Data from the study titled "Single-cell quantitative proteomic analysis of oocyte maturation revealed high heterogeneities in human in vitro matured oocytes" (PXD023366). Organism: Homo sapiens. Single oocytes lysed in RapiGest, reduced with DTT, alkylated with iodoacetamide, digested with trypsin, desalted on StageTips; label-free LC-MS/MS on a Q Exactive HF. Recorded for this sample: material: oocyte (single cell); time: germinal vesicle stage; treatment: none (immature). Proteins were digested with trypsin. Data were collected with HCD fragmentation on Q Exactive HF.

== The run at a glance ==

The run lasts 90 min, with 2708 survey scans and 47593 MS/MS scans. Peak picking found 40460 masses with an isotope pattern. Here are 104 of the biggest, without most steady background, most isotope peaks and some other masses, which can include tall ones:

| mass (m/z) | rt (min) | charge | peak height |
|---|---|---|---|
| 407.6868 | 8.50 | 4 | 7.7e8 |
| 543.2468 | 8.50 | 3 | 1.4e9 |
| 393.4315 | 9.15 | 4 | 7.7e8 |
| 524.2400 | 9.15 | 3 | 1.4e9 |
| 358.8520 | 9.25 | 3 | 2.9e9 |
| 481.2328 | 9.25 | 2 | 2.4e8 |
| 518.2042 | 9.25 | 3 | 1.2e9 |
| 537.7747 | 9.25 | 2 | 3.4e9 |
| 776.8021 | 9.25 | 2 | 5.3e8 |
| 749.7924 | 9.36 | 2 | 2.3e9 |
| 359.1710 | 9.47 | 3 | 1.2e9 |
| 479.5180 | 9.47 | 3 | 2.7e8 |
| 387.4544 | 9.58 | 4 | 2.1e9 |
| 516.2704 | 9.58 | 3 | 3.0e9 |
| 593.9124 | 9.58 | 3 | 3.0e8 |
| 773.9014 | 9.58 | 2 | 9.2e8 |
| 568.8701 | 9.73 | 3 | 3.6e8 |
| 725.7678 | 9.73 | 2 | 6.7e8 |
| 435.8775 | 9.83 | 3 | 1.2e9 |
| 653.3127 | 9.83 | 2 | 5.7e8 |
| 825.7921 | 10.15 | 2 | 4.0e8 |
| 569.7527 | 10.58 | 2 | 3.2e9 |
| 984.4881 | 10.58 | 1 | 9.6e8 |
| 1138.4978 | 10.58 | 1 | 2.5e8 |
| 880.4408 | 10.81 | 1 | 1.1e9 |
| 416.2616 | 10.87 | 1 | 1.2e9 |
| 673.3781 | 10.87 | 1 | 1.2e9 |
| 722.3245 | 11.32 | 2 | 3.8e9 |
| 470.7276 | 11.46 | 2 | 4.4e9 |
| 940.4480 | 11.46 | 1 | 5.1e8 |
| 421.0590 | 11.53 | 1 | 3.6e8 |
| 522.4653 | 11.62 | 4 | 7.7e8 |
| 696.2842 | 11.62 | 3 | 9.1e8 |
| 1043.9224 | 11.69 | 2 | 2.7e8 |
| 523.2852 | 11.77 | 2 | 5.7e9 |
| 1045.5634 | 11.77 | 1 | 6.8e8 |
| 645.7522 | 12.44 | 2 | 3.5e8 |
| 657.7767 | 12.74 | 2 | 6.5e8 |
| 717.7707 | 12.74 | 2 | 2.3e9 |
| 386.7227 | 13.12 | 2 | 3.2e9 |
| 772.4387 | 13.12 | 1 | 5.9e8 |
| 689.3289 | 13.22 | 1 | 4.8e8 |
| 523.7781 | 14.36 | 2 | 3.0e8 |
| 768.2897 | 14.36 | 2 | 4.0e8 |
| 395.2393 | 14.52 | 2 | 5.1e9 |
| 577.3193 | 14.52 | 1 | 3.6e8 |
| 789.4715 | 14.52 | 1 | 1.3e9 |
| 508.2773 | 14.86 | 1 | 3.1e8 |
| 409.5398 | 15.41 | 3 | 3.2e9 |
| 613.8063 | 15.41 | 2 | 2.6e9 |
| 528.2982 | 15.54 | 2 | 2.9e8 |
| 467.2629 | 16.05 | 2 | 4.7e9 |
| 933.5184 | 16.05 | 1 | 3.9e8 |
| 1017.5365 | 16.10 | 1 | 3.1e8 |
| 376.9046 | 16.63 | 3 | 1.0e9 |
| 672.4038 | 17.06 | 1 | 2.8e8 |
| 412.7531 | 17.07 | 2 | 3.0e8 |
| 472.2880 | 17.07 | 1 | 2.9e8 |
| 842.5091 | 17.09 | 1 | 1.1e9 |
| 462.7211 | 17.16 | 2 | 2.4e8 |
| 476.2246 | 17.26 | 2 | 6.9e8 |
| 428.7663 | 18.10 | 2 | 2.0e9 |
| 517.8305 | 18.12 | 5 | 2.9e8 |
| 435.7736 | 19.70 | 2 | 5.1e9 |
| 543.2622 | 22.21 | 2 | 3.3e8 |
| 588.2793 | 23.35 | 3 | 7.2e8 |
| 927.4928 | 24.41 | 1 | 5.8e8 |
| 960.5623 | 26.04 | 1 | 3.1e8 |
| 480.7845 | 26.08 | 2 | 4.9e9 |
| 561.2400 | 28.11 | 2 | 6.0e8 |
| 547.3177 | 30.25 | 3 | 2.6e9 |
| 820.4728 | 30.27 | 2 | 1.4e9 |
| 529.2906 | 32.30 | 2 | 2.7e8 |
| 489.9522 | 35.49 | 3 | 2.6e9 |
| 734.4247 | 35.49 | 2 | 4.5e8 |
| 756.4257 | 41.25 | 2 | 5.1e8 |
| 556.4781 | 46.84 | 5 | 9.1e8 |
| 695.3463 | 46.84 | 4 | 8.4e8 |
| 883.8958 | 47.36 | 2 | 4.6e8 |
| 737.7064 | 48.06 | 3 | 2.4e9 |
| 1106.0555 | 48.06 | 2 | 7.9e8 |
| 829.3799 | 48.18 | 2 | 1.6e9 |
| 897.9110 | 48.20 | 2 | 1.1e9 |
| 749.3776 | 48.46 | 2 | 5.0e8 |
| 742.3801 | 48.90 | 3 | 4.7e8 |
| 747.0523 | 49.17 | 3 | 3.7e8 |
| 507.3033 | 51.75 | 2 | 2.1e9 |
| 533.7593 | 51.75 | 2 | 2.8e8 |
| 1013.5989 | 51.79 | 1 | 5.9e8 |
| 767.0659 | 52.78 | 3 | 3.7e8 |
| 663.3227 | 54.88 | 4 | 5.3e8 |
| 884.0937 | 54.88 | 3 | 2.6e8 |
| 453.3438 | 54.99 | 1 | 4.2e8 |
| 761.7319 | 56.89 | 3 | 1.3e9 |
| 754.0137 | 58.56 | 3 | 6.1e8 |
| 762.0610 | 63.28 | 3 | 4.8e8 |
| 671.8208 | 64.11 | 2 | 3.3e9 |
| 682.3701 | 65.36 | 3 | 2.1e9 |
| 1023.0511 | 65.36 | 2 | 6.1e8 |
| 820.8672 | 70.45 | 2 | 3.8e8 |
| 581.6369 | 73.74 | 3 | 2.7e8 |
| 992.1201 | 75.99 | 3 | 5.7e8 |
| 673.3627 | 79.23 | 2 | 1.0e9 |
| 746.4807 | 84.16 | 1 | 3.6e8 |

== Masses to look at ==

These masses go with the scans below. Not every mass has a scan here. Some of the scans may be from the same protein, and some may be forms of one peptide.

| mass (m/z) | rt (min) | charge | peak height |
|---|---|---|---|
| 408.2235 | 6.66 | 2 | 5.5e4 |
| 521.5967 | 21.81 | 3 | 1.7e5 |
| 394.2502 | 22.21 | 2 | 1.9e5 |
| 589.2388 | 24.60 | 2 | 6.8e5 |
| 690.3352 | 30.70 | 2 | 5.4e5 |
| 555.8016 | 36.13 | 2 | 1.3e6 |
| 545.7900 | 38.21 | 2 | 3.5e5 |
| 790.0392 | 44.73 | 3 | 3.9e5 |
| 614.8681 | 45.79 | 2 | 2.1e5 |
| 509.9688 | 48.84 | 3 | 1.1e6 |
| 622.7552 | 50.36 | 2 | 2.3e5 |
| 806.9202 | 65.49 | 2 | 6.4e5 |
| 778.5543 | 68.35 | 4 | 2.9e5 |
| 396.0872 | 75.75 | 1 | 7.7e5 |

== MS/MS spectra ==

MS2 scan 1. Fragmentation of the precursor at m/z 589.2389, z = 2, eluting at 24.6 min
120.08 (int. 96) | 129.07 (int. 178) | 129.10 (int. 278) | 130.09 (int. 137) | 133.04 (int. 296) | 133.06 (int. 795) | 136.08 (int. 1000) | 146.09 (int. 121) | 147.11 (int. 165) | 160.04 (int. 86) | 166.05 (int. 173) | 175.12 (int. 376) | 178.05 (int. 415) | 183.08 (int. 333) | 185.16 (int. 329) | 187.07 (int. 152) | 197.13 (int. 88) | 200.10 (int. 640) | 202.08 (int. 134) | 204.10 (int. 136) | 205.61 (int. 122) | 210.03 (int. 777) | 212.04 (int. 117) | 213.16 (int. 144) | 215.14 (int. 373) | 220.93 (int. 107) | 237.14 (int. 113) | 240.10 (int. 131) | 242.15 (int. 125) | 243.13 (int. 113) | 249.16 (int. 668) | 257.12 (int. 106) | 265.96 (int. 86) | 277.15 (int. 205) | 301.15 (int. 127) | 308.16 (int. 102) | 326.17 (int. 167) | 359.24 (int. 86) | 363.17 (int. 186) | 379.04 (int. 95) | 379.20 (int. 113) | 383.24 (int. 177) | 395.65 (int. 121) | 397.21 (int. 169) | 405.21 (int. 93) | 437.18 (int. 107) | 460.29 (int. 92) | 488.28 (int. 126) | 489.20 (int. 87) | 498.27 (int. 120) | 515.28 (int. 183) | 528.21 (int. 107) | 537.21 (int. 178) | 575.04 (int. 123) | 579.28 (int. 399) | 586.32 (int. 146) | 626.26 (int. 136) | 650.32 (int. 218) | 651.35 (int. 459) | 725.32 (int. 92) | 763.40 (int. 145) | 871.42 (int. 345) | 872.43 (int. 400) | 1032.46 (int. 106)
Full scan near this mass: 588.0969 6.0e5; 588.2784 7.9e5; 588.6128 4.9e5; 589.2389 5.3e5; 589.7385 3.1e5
Putative peptide: no reliable match

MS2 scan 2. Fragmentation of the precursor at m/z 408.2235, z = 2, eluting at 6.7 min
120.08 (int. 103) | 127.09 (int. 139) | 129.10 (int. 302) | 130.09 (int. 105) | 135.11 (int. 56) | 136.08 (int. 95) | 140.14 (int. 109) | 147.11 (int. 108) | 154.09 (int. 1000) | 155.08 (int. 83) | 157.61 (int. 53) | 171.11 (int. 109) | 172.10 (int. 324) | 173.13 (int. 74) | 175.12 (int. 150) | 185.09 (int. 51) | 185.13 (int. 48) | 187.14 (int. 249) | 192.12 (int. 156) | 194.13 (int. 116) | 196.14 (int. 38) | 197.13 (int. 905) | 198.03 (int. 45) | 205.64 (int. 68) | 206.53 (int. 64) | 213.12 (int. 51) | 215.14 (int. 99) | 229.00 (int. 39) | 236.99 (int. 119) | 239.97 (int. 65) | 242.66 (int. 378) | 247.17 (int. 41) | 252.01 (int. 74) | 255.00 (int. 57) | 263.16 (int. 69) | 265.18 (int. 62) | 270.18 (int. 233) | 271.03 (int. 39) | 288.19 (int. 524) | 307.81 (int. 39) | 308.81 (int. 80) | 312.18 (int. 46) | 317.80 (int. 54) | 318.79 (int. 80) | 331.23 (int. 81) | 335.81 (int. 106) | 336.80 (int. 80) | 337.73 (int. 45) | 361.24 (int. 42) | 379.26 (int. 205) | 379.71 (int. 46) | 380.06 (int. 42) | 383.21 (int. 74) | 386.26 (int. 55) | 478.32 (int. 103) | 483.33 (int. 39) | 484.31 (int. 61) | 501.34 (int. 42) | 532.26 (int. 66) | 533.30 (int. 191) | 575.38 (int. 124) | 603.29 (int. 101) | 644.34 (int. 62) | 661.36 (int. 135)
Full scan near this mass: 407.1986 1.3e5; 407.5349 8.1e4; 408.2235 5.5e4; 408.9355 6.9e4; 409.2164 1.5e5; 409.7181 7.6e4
Putative peptide: GPQGSITR
Conf.: high, 90%
Next best: nothing close
Protein: Zona pellucida sperm-binding protein 1 (ZP1, P60852)
Ions assigned: 127.09 (a2); 155.08 (b2); 175.12 (y1); 379.71 (y7^2); 533.30 (y5); 644.34 (y6-17); 661.36 (y6)

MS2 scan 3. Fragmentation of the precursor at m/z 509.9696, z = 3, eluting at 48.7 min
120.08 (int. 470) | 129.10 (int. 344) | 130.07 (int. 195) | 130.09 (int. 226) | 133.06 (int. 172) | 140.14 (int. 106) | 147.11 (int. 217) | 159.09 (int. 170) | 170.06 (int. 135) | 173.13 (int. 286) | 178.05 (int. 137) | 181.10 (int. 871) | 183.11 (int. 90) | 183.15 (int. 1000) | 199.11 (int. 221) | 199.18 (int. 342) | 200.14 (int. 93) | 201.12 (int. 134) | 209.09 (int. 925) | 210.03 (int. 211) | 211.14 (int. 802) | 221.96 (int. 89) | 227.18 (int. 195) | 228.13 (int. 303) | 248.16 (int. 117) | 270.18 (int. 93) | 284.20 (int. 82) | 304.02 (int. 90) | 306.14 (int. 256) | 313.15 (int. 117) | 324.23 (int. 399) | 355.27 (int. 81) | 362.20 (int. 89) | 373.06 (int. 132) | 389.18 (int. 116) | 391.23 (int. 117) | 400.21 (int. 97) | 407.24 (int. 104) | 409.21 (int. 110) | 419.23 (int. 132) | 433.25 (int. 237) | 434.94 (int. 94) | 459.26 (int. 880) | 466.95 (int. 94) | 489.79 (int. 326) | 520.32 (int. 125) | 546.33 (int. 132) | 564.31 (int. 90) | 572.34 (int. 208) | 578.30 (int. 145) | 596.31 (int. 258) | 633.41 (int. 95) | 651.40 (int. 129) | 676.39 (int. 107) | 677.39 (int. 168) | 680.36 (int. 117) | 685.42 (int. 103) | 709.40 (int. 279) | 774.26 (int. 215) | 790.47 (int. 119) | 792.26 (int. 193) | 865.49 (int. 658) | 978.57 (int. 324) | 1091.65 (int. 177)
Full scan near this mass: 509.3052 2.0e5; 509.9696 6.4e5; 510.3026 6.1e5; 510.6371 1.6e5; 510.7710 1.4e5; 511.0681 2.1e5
Putative peptide: EPPLLLGVLHPNTK
Conf.: very high, 99%
Next best: nothing close
Protein: Adipocyte plasma membrane-associated protein (APMAP, Q9HDC9)
Ions assigned: 129.10 (y1-18); 130.09 (y1-17); 147.11 (y1); 199.11 (a2); 209.09 (b2-18); 248.16 (y2); 270.18 (int LGV); 284.20 (int LLG); 306.14 (b3-18); 313.15 (int PNT); 324.23 (int PLL); 362.20 (y3); 407.24 (int GVLH); 419.23 (b4-18); 433.25 (y8^2); 459.26 (y4); 466.95 (y13^3); 489.79 (y9^2); 546.33 (y10^2); 578.30 (y5-18); 596.31 (y5); 651.40 (y12^2); 709.40 (y6); 865.49 (y8); 978.57 (y9); 1091.65 (y10)

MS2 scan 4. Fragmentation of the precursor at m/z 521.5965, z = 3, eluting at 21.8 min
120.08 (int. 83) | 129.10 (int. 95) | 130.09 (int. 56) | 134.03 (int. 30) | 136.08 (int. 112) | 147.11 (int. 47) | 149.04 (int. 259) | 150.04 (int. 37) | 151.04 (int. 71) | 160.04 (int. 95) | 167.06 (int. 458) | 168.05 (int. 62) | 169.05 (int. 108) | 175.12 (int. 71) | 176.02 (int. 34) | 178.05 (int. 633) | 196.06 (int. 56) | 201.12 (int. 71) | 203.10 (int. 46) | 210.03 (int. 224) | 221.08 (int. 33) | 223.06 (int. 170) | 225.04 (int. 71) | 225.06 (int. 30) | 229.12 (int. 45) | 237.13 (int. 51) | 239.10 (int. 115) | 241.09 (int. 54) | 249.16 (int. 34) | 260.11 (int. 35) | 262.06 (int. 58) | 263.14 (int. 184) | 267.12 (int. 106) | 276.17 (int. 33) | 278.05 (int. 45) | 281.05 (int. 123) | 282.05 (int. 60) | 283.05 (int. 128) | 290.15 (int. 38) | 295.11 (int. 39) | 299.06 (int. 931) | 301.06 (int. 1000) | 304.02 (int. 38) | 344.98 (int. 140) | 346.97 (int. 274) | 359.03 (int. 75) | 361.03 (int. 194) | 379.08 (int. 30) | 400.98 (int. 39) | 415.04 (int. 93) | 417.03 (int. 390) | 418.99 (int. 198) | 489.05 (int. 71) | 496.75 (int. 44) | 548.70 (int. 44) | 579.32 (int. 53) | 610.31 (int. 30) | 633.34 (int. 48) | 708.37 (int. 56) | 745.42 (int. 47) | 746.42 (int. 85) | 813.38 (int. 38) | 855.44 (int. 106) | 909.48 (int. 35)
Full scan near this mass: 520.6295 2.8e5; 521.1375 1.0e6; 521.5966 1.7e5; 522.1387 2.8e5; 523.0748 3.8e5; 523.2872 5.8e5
Putative peptide: QNTGVAHFEYQIR
Conf.: high, 90%
Next best: nothing close
Protein: Protein jagged-1 (JAG1, P78504)
Ions assigned: 120.08 (imm(F)); 136.08 (imm(Y)); 175.12 (y1); 496.75 (y7^2); 579.32 (y4); 610.31 (y10^2); 708.37 (y5); 855.44 (y6)

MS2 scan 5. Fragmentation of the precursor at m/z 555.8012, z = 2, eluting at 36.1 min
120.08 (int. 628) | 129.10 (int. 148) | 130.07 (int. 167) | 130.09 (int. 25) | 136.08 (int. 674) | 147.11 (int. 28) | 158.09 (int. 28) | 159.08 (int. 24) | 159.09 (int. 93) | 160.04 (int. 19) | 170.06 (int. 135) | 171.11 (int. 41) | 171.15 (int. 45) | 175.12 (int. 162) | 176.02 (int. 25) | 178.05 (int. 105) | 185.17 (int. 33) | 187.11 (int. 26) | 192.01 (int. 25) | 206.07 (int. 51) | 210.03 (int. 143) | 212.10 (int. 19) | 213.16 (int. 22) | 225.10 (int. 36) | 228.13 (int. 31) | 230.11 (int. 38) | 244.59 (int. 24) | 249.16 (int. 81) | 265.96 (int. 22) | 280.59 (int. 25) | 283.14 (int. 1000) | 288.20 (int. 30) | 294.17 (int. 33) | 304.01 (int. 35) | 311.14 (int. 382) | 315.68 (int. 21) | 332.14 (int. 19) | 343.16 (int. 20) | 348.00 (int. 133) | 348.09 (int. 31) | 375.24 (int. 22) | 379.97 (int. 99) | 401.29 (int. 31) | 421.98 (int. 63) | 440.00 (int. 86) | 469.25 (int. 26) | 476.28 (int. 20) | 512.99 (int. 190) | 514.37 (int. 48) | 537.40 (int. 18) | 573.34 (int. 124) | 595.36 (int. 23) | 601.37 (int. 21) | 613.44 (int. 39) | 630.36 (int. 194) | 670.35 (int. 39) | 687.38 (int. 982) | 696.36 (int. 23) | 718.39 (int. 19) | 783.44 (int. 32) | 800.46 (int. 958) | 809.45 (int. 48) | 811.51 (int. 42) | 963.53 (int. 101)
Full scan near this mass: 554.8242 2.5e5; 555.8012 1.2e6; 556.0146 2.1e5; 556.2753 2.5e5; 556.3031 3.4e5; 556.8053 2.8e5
Putative peptide: FYLGGPTSIR
Conf.: very high, 99%
Next best: nothing close
Protein: Sorting and assembly machinery component 50 homolog (SAMM50, Q9Y512)
Ions assigned: 120.08 (imm(F)); 136.08 (imm(Y)); 158.09 (y1-17); 171.11 (int LG); 175.12 (y1); 212.10 (int GGP); 228.13 (int LGG); 283.14 (a2); 288.20 (y2); 311.14 (b2); 315.68 (y6^2); 343.16 (int GPTS); 375.24 (y3); 476.28 (y4); 573.34 (y5); 630.36 (y6); 670.35 (y7-17); 687.38 (y7); 783.44 (y8-17); 800.46 (y8); 963.53 (y9)

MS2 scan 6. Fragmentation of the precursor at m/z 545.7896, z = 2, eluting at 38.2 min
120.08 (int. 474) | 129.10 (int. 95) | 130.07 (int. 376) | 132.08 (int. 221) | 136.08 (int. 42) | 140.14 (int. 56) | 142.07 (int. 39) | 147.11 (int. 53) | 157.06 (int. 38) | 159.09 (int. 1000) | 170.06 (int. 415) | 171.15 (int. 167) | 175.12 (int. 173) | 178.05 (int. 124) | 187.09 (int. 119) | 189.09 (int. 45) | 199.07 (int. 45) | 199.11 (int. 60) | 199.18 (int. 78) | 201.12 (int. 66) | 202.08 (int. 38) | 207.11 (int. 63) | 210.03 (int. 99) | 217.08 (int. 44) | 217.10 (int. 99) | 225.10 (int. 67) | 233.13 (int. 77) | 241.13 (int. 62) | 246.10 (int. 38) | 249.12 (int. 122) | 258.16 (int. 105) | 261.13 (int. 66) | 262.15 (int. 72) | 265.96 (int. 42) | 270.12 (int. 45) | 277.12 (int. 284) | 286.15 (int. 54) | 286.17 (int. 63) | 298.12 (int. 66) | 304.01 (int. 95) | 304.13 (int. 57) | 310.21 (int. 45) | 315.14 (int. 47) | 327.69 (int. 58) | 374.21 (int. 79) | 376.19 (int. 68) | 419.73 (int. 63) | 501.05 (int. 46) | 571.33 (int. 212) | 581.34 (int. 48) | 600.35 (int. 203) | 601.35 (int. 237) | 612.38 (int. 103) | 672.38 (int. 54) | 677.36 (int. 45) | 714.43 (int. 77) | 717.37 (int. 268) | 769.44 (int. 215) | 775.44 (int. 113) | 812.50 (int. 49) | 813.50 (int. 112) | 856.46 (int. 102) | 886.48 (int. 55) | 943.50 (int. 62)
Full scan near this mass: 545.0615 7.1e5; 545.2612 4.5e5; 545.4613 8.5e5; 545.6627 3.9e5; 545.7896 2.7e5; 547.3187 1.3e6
Putative peptide: FSSPTPLWR
Conf.: very high, 99%
Next best: nothing close
Protein: Uncharacterized aarF domain-containing protein kinase 5 (ADCK5, Q3MIX3)
Ions assigned: 120.08 (imm(F)); 159.09 (imm(W)); 175.12 (y1); 207.11 (a2); 217.10 (b2-18); 286.17 (y4^2); 304.13 (b3-18); 327.69 (y5-18^2); 419.73 (y7-18^2); 571.33 (y4); 672.38 (y5); 769.44 (y6); 856.46 (y7); 943.50 (y8)

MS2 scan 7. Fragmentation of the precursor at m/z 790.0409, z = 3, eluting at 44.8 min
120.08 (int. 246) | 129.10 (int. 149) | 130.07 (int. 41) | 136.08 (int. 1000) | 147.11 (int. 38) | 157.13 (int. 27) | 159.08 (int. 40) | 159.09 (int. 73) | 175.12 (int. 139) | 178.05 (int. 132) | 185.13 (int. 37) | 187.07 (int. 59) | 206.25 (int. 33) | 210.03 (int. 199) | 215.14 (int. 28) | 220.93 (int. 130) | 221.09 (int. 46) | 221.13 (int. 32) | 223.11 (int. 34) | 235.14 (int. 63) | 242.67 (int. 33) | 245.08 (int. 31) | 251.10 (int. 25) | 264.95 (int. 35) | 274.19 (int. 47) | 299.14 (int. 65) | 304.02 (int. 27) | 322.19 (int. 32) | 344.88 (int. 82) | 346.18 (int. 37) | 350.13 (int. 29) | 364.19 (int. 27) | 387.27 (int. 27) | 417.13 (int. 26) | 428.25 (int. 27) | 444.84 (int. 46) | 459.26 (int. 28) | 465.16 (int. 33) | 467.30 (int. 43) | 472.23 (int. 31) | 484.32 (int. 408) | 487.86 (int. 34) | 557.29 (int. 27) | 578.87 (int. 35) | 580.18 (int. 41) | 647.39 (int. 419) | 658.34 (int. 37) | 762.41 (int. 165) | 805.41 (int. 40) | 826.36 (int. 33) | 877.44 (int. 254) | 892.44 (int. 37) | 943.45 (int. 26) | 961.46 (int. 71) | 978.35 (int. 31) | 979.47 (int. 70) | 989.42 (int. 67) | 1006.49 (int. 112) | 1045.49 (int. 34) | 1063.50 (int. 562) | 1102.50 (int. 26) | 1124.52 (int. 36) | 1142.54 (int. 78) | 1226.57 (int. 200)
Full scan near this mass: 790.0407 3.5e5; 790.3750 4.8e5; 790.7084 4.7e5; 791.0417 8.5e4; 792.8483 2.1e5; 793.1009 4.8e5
Putative peptide: IAKDETFSSYYGEDDYPIVR
Conf.: very high, 99%
Next best: nothing close
Protein: Zona pellucida sperm-binding protein 1 (ZP1, P60852)
Ions assigned: 120.08 (imm(F)); 136.08 (imm(Y)); 157.13 (a2); 159.08 (int GE-28); 175.12 (y1); 185.13 (b2); 187.07 (int GE); 221.09 (int YG); 223.11 (int SY-28); 242.67 (y4^2); 245.08 (int DE); 251.10 (int SY); 274.19 (y2); 350.13 (int YGE); 387.27 (y3); 417.13 (int GEDD); 428.25 (b4); 465.16 (int YGED); 467.30 (y4-17); 484.32 (y4); 557.29 (b5); 647.39 (y5); 658.34 (b6); 762.41 (y6); 805.41 (b7); 877.44 (y7); 892.44 (b8); 961.46 (b9-18); 979.47 (b9); 1006.49 (y8); 1045.49 (y9-18); 1063.50 (y9); 1124.52 (b10-18); 1142.54 (b10); 1226.57 (y10)

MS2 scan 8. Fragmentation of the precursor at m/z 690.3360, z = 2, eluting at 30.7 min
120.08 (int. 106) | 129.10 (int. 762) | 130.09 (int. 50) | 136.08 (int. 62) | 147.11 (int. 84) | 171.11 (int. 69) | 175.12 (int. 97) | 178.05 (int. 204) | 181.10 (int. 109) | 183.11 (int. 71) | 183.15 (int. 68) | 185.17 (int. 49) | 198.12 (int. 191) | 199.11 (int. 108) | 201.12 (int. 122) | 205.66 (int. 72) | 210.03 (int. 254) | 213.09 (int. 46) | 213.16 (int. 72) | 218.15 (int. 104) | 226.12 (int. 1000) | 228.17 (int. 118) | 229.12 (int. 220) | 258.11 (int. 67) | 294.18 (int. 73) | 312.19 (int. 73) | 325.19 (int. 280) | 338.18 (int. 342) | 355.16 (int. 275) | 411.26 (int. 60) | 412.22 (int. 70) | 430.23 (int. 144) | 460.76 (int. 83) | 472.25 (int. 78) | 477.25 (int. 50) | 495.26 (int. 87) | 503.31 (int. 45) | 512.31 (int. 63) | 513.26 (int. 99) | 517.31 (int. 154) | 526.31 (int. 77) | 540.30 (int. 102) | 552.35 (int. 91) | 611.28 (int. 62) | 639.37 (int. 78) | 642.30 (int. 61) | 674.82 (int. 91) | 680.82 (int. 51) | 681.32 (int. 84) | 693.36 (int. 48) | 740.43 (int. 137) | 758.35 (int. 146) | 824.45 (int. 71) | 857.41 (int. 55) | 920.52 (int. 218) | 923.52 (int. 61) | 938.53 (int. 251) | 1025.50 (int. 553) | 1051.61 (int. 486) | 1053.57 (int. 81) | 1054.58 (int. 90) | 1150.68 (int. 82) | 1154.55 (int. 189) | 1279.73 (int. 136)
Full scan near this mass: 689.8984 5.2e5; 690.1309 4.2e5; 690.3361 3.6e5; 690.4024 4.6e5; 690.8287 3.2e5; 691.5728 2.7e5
Putative peptide: PQEPAVFSADYR
Conf.: very high, 99%
Next best: nothing close
Protein: Zona pellucida sperm-binding protein 1 (ZP1, P60852)
Ions assigned: 120.08 (imm(F)); 136.08 (imm(Y)); 175.12 (y1); 198.12 (a2); 226.12 (b2); 338.18 (y2); 355.16 (b3); 611.28 (y5); 758.35 (y6); 857.41 (y7); 1025.50 (y9); 1154.55 (y10)

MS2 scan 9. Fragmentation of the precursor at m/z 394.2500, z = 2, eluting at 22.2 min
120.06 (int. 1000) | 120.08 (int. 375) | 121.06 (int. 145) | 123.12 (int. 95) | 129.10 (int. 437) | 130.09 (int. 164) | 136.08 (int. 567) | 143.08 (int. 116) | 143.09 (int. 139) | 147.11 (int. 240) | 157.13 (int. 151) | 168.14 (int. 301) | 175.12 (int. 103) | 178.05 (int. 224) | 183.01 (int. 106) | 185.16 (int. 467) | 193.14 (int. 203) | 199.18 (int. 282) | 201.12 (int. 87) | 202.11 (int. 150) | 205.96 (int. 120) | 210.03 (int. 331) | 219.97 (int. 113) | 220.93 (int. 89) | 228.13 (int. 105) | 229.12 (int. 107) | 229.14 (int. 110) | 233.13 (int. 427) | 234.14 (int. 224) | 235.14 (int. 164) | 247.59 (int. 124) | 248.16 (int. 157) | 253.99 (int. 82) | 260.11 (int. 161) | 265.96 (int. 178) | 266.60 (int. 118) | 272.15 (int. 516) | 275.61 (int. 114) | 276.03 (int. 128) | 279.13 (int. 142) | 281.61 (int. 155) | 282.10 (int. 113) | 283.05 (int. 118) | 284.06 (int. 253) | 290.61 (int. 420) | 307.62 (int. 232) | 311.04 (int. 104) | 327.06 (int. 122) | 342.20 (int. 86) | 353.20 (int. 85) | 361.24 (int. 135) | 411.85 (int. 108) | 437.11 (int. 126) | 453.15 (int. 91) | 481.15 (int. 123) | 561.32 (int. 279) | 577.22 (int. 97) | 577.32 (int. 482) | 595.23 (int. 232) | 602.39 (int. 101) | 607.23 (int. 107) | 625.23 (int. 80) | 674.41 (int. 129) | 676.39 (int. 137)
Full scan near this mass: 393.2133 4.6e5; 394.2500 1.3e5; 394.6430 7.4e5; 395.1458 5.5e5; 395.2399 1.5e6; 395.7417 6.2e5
Putative peptide: IIDLVSK
Conf.: high, 85%
Next best: nothing close
Protein: Protein jagged-1 (JAG1, P78504)
Ions assigned: 129.10 (y1-18); 130.09 (y1-17); 147.11 (y1); 199.18 (a2); 234.14 (y2); 342.20 (b3); 561.32 (y5); 674.41 (y6)

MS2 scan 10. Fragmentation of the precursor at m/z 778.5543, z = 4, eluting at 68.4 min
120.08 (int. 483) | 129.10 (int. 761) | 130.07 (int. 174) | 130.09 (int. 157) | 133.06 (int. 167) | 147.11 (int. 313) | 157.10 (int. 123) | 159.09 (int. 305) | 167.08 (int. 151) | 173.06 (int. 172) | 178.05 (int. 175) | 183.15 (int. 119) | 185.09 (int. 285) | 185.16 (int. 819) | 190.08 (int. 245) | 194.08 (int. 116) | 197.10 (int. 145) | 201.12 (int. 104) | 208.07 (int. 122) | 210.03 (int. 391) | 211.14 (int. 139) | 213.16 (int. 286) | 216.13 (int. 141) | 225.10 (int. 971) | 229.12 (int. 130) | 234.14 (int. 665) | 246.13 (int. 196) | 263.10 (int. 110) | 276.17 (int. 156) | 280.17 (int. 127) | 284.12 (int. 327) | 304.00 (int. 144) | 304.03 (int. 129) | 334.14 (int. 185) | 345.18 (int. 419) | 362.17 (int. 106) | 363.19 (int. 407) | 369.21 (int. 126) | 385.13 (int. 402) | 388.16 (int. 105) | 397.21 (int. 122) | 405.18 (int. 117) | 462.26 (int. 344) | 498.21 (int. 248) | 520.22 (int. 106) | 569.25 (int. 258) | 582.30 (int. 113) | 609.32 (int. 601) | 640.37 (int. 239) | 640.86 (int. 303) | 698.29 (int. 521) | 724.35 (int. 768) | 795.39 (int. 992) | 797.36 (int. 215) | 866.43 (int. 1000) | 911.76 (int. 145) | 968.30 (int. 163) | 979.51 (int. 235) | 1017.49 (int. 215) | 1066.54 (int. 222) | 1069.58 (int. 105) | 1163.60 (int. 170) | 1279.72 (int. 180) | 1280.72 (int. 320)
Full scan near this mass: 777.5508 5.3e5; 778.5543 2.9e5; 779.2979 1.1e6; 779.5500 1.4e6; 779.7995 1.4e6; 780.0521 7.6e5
Putative peptide: no reliable match

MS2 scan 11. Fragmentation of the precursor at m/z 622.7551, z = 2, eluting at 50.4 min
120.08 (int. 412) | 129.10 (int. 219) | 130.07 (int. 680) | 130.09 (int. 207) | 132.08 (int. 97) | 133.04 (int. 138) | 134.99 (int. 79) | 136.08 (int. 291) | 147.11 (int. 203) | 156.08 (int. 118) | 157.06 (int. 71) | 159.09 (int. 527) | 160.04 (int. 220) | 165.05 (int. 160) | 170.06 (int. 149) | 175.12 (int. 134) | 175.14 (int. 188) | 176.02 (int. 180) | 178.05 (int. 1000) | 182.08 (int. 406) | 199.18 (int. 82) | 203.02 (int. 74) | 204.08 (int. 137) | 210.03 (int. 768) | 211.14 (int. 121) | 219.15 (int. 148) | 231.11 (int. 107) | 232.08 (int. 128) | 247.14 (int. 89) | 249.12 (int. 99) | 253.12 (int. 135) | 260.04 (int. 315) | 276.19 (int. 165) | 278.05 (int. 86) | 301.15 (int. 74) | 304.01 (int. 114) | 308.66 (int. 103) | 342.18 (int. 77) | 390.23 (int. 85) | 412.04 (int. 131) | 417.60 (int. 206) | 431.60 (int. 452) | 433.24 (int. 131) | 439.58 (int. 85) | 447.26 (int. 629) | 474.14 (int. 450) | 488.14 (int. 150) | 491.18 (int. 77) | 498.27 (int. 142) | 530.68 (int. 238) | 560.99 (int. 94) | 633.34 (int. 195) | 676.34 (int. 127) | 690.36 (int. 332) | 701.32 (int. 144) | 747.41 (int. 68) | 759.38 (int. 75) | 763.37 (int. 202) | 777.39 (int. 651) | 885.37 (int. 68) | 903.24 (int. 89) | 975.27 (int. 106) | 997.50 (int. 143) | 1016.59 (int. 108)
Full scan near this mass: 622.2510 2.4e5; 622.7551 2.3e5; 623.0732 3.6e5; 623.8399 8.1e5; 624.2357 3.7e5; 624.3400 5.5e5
Putative peptide: MTEEPLMC(+57.02)AY
Conf.: moderate, 80%
Next best: nothing close
Protein: Medium-chain specific acyl-CoA dehydrogenase, mitochondrial (ACADM, P11310), if the peptide is right
Ions assigned: 133.04 (imm(C(cam))); 136.08 (imm(Y)); 182.08 (y1); 253.12 (y2); 491.18 (b4); 701.32 (b6)

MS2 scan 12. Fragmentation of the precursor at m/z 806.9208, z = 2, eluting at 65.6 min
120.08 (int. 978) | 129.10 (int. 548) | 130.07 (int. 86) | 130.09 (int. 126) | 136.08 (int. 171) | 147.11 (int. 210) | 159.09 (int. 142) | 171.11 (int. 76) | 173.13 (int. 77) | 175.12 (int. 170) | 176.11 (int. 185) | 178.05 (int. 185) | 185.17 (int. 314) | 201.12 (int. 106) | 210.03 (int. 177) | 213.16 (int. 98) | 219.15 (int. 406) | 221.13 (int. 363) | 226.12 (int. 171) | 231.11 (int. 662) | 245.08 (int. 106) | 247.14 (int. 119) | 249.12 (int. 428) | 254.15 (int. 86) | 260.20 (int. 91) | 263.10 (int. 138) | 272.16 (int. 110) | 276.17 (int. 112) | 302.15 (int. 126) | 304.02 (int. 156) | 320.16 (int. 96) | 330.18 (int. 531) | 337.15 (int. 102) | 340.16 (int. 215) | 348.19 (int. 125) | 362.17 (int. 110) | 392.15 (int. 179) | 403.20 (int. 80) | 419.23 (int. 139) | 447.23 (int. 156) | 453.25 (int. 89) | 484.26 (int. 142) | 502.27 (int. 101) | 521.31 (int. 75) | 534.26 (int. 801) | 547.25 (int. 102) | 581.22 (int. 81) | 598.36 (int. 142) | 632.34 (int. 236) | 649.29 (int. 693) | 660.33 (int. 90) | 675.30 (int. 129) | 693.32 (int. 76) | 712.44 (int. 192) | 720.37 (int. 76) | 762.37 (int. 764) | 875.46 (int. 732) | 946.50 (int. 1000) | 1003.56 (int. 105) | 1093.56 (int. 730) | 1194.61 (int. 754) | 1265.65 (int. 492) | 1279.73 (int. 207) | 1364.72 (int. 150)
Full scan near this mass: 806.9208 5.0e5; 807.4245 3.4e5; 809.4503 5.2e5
Putative peptide: FTVATFALLDSGSQR
Conf.: very high, 99%
Next best: nothing close
Protein: Zona pellucida sperm-binding protein 1 (ZP1, P60852)
Ions assigned: 120.08 (imm(F)); 171.11 (int VA); 173.13 (int TV-28); 175.12 (y1); 201.12 (int TV); 221.13 (a2); 231.11 (b2-18); 249.12 (b2); 254.15 (int TVA-18); 272.16 (int TVA); 302.15 (int ATF-18); 320.16 (int ATF); 330.18 (b3-18); 348.19 (b3); 419.23 (b4); 447.23 (y4); 502.27 (b5-18); 534.26 (y5); 649.29 (y6); 720.37 (b7-18); 762.37 (y7); 875.46 (y8); 946.50 (y9); 1093.56 (y10); 1194.61 (y11); 1265.65 (y12); 1364.72 (y13)

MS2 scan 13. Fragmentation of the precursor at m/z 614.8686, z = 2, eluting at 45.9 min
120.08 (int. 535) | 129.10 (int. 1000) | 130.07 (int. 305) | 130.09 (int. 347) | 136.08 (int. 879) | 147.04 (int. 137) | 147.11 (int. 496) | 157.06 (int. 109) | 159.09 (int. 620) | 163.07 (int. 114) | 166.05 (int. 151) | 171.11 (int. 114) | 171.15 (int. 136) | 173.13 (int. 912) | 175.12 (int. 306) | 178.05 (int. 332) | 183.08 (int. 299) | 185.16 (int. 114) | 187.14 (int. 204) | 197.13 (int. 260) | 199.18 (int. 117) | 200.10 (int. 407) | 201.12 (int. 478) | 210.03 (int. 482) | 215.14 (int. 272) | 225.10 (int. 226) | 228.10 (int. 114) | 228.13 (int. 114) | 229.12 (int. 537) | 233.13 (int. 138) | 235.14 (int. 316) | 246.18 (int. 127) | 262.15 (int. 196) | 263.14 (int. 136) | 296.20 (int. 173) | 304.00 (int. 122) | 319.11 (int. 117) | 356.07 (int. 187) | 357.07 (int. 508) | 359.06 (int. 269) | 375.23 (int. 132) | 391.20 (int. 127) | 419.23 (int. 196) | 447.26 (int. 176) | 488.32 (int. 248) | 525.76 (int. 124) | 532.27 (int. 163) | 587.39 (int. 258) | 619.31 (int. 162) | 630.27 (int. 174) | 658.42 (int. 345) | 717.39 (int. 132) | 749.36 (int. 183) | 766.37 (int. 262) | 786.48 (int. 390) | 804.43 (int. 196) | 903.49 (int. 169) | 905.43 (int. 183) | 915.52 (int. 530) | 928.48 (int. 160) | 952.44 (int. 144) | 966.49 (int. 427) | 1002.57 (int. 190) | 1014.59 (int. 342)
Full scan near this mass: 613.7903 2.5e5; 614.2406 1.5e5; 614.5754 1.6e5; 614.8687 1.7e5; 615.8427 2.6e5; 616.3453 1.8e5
Putative peptide: LTVEQAVLLSR
Conf.: very high, 99%
Next best: nothing close
Protein: ATP synthase mitochondrial F1 complex assembly factor 2 (ATPAF2, Q8N5M1)
Ions assigned: 175.12 (y1); 187.14 (a2); 197.13 (b2-18); 215.14 (b2); 262.15 (y2); 296.20 (b3-18); 375.23 (y3); 488.32 (y4); 587.39 (y5); 658.42 (y6); 786.48 (y7); 915.52 (y8); 1014.59 (y9)
Likely also present: VEVVSPLSSWK (2+), giving 147.11 (y1); 229.12 (b2); 717.39 (y6); 804.43 (y7); 903.49 (y8); 1002.57 (y9)

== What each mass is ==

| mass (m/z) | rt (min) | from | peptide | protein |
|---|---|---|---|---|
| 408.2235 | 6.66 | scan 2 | GPQGSITR | ZP1 |
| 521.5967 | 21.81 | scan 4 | QNTGVAHFEYQIR | JAG1 |
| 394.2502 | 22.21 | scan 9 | IIDLVSK | JAG1 |
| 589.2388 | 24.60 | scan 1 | unassigned | - |
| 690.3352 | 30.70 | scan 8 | PQEPAVFSADYR | ZP1 |
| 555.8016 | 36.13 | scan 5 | FYLGGPTSIR | SAMM50 |
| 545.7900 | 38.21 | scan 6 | FSSPTPLWR | ADCK5 |
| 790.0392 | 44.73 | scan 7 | IAKDETFSSYYGEDDYPIVR | ZP1 |
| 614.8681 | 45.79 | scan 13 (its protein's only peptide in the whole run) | LTVEQAVLLSR | ATPAF2 (rests on one peptide) |
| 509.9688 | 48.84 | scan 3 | EPPLLLGVLHPNTK | APMAP |
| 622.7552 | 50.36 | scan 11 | MTEEPLMC(+57.02)AY (uncertain) | ACADM, if the peptide is right |
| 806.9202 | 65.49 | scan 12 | FTVATFALLDSGSQR | ZP1 |
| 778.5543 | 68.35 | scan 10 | unassigned | - |
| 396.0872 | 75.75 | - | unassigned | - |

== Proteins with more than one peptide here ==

- Scans 2, 7, 8 and 12: 4 peptides of Zona pellucida sperm-binding protein 1 (ZP1, P60852). These scans cover residues 88-99, 359-366, 411-430 and 505-519 of its 638 residues.
- Scans 4 and 9: 2 peptides of Protein jagged-1 (JAG1, P78504). These scans cover residues 172-184 and 1035-1041 of its 1218 residues.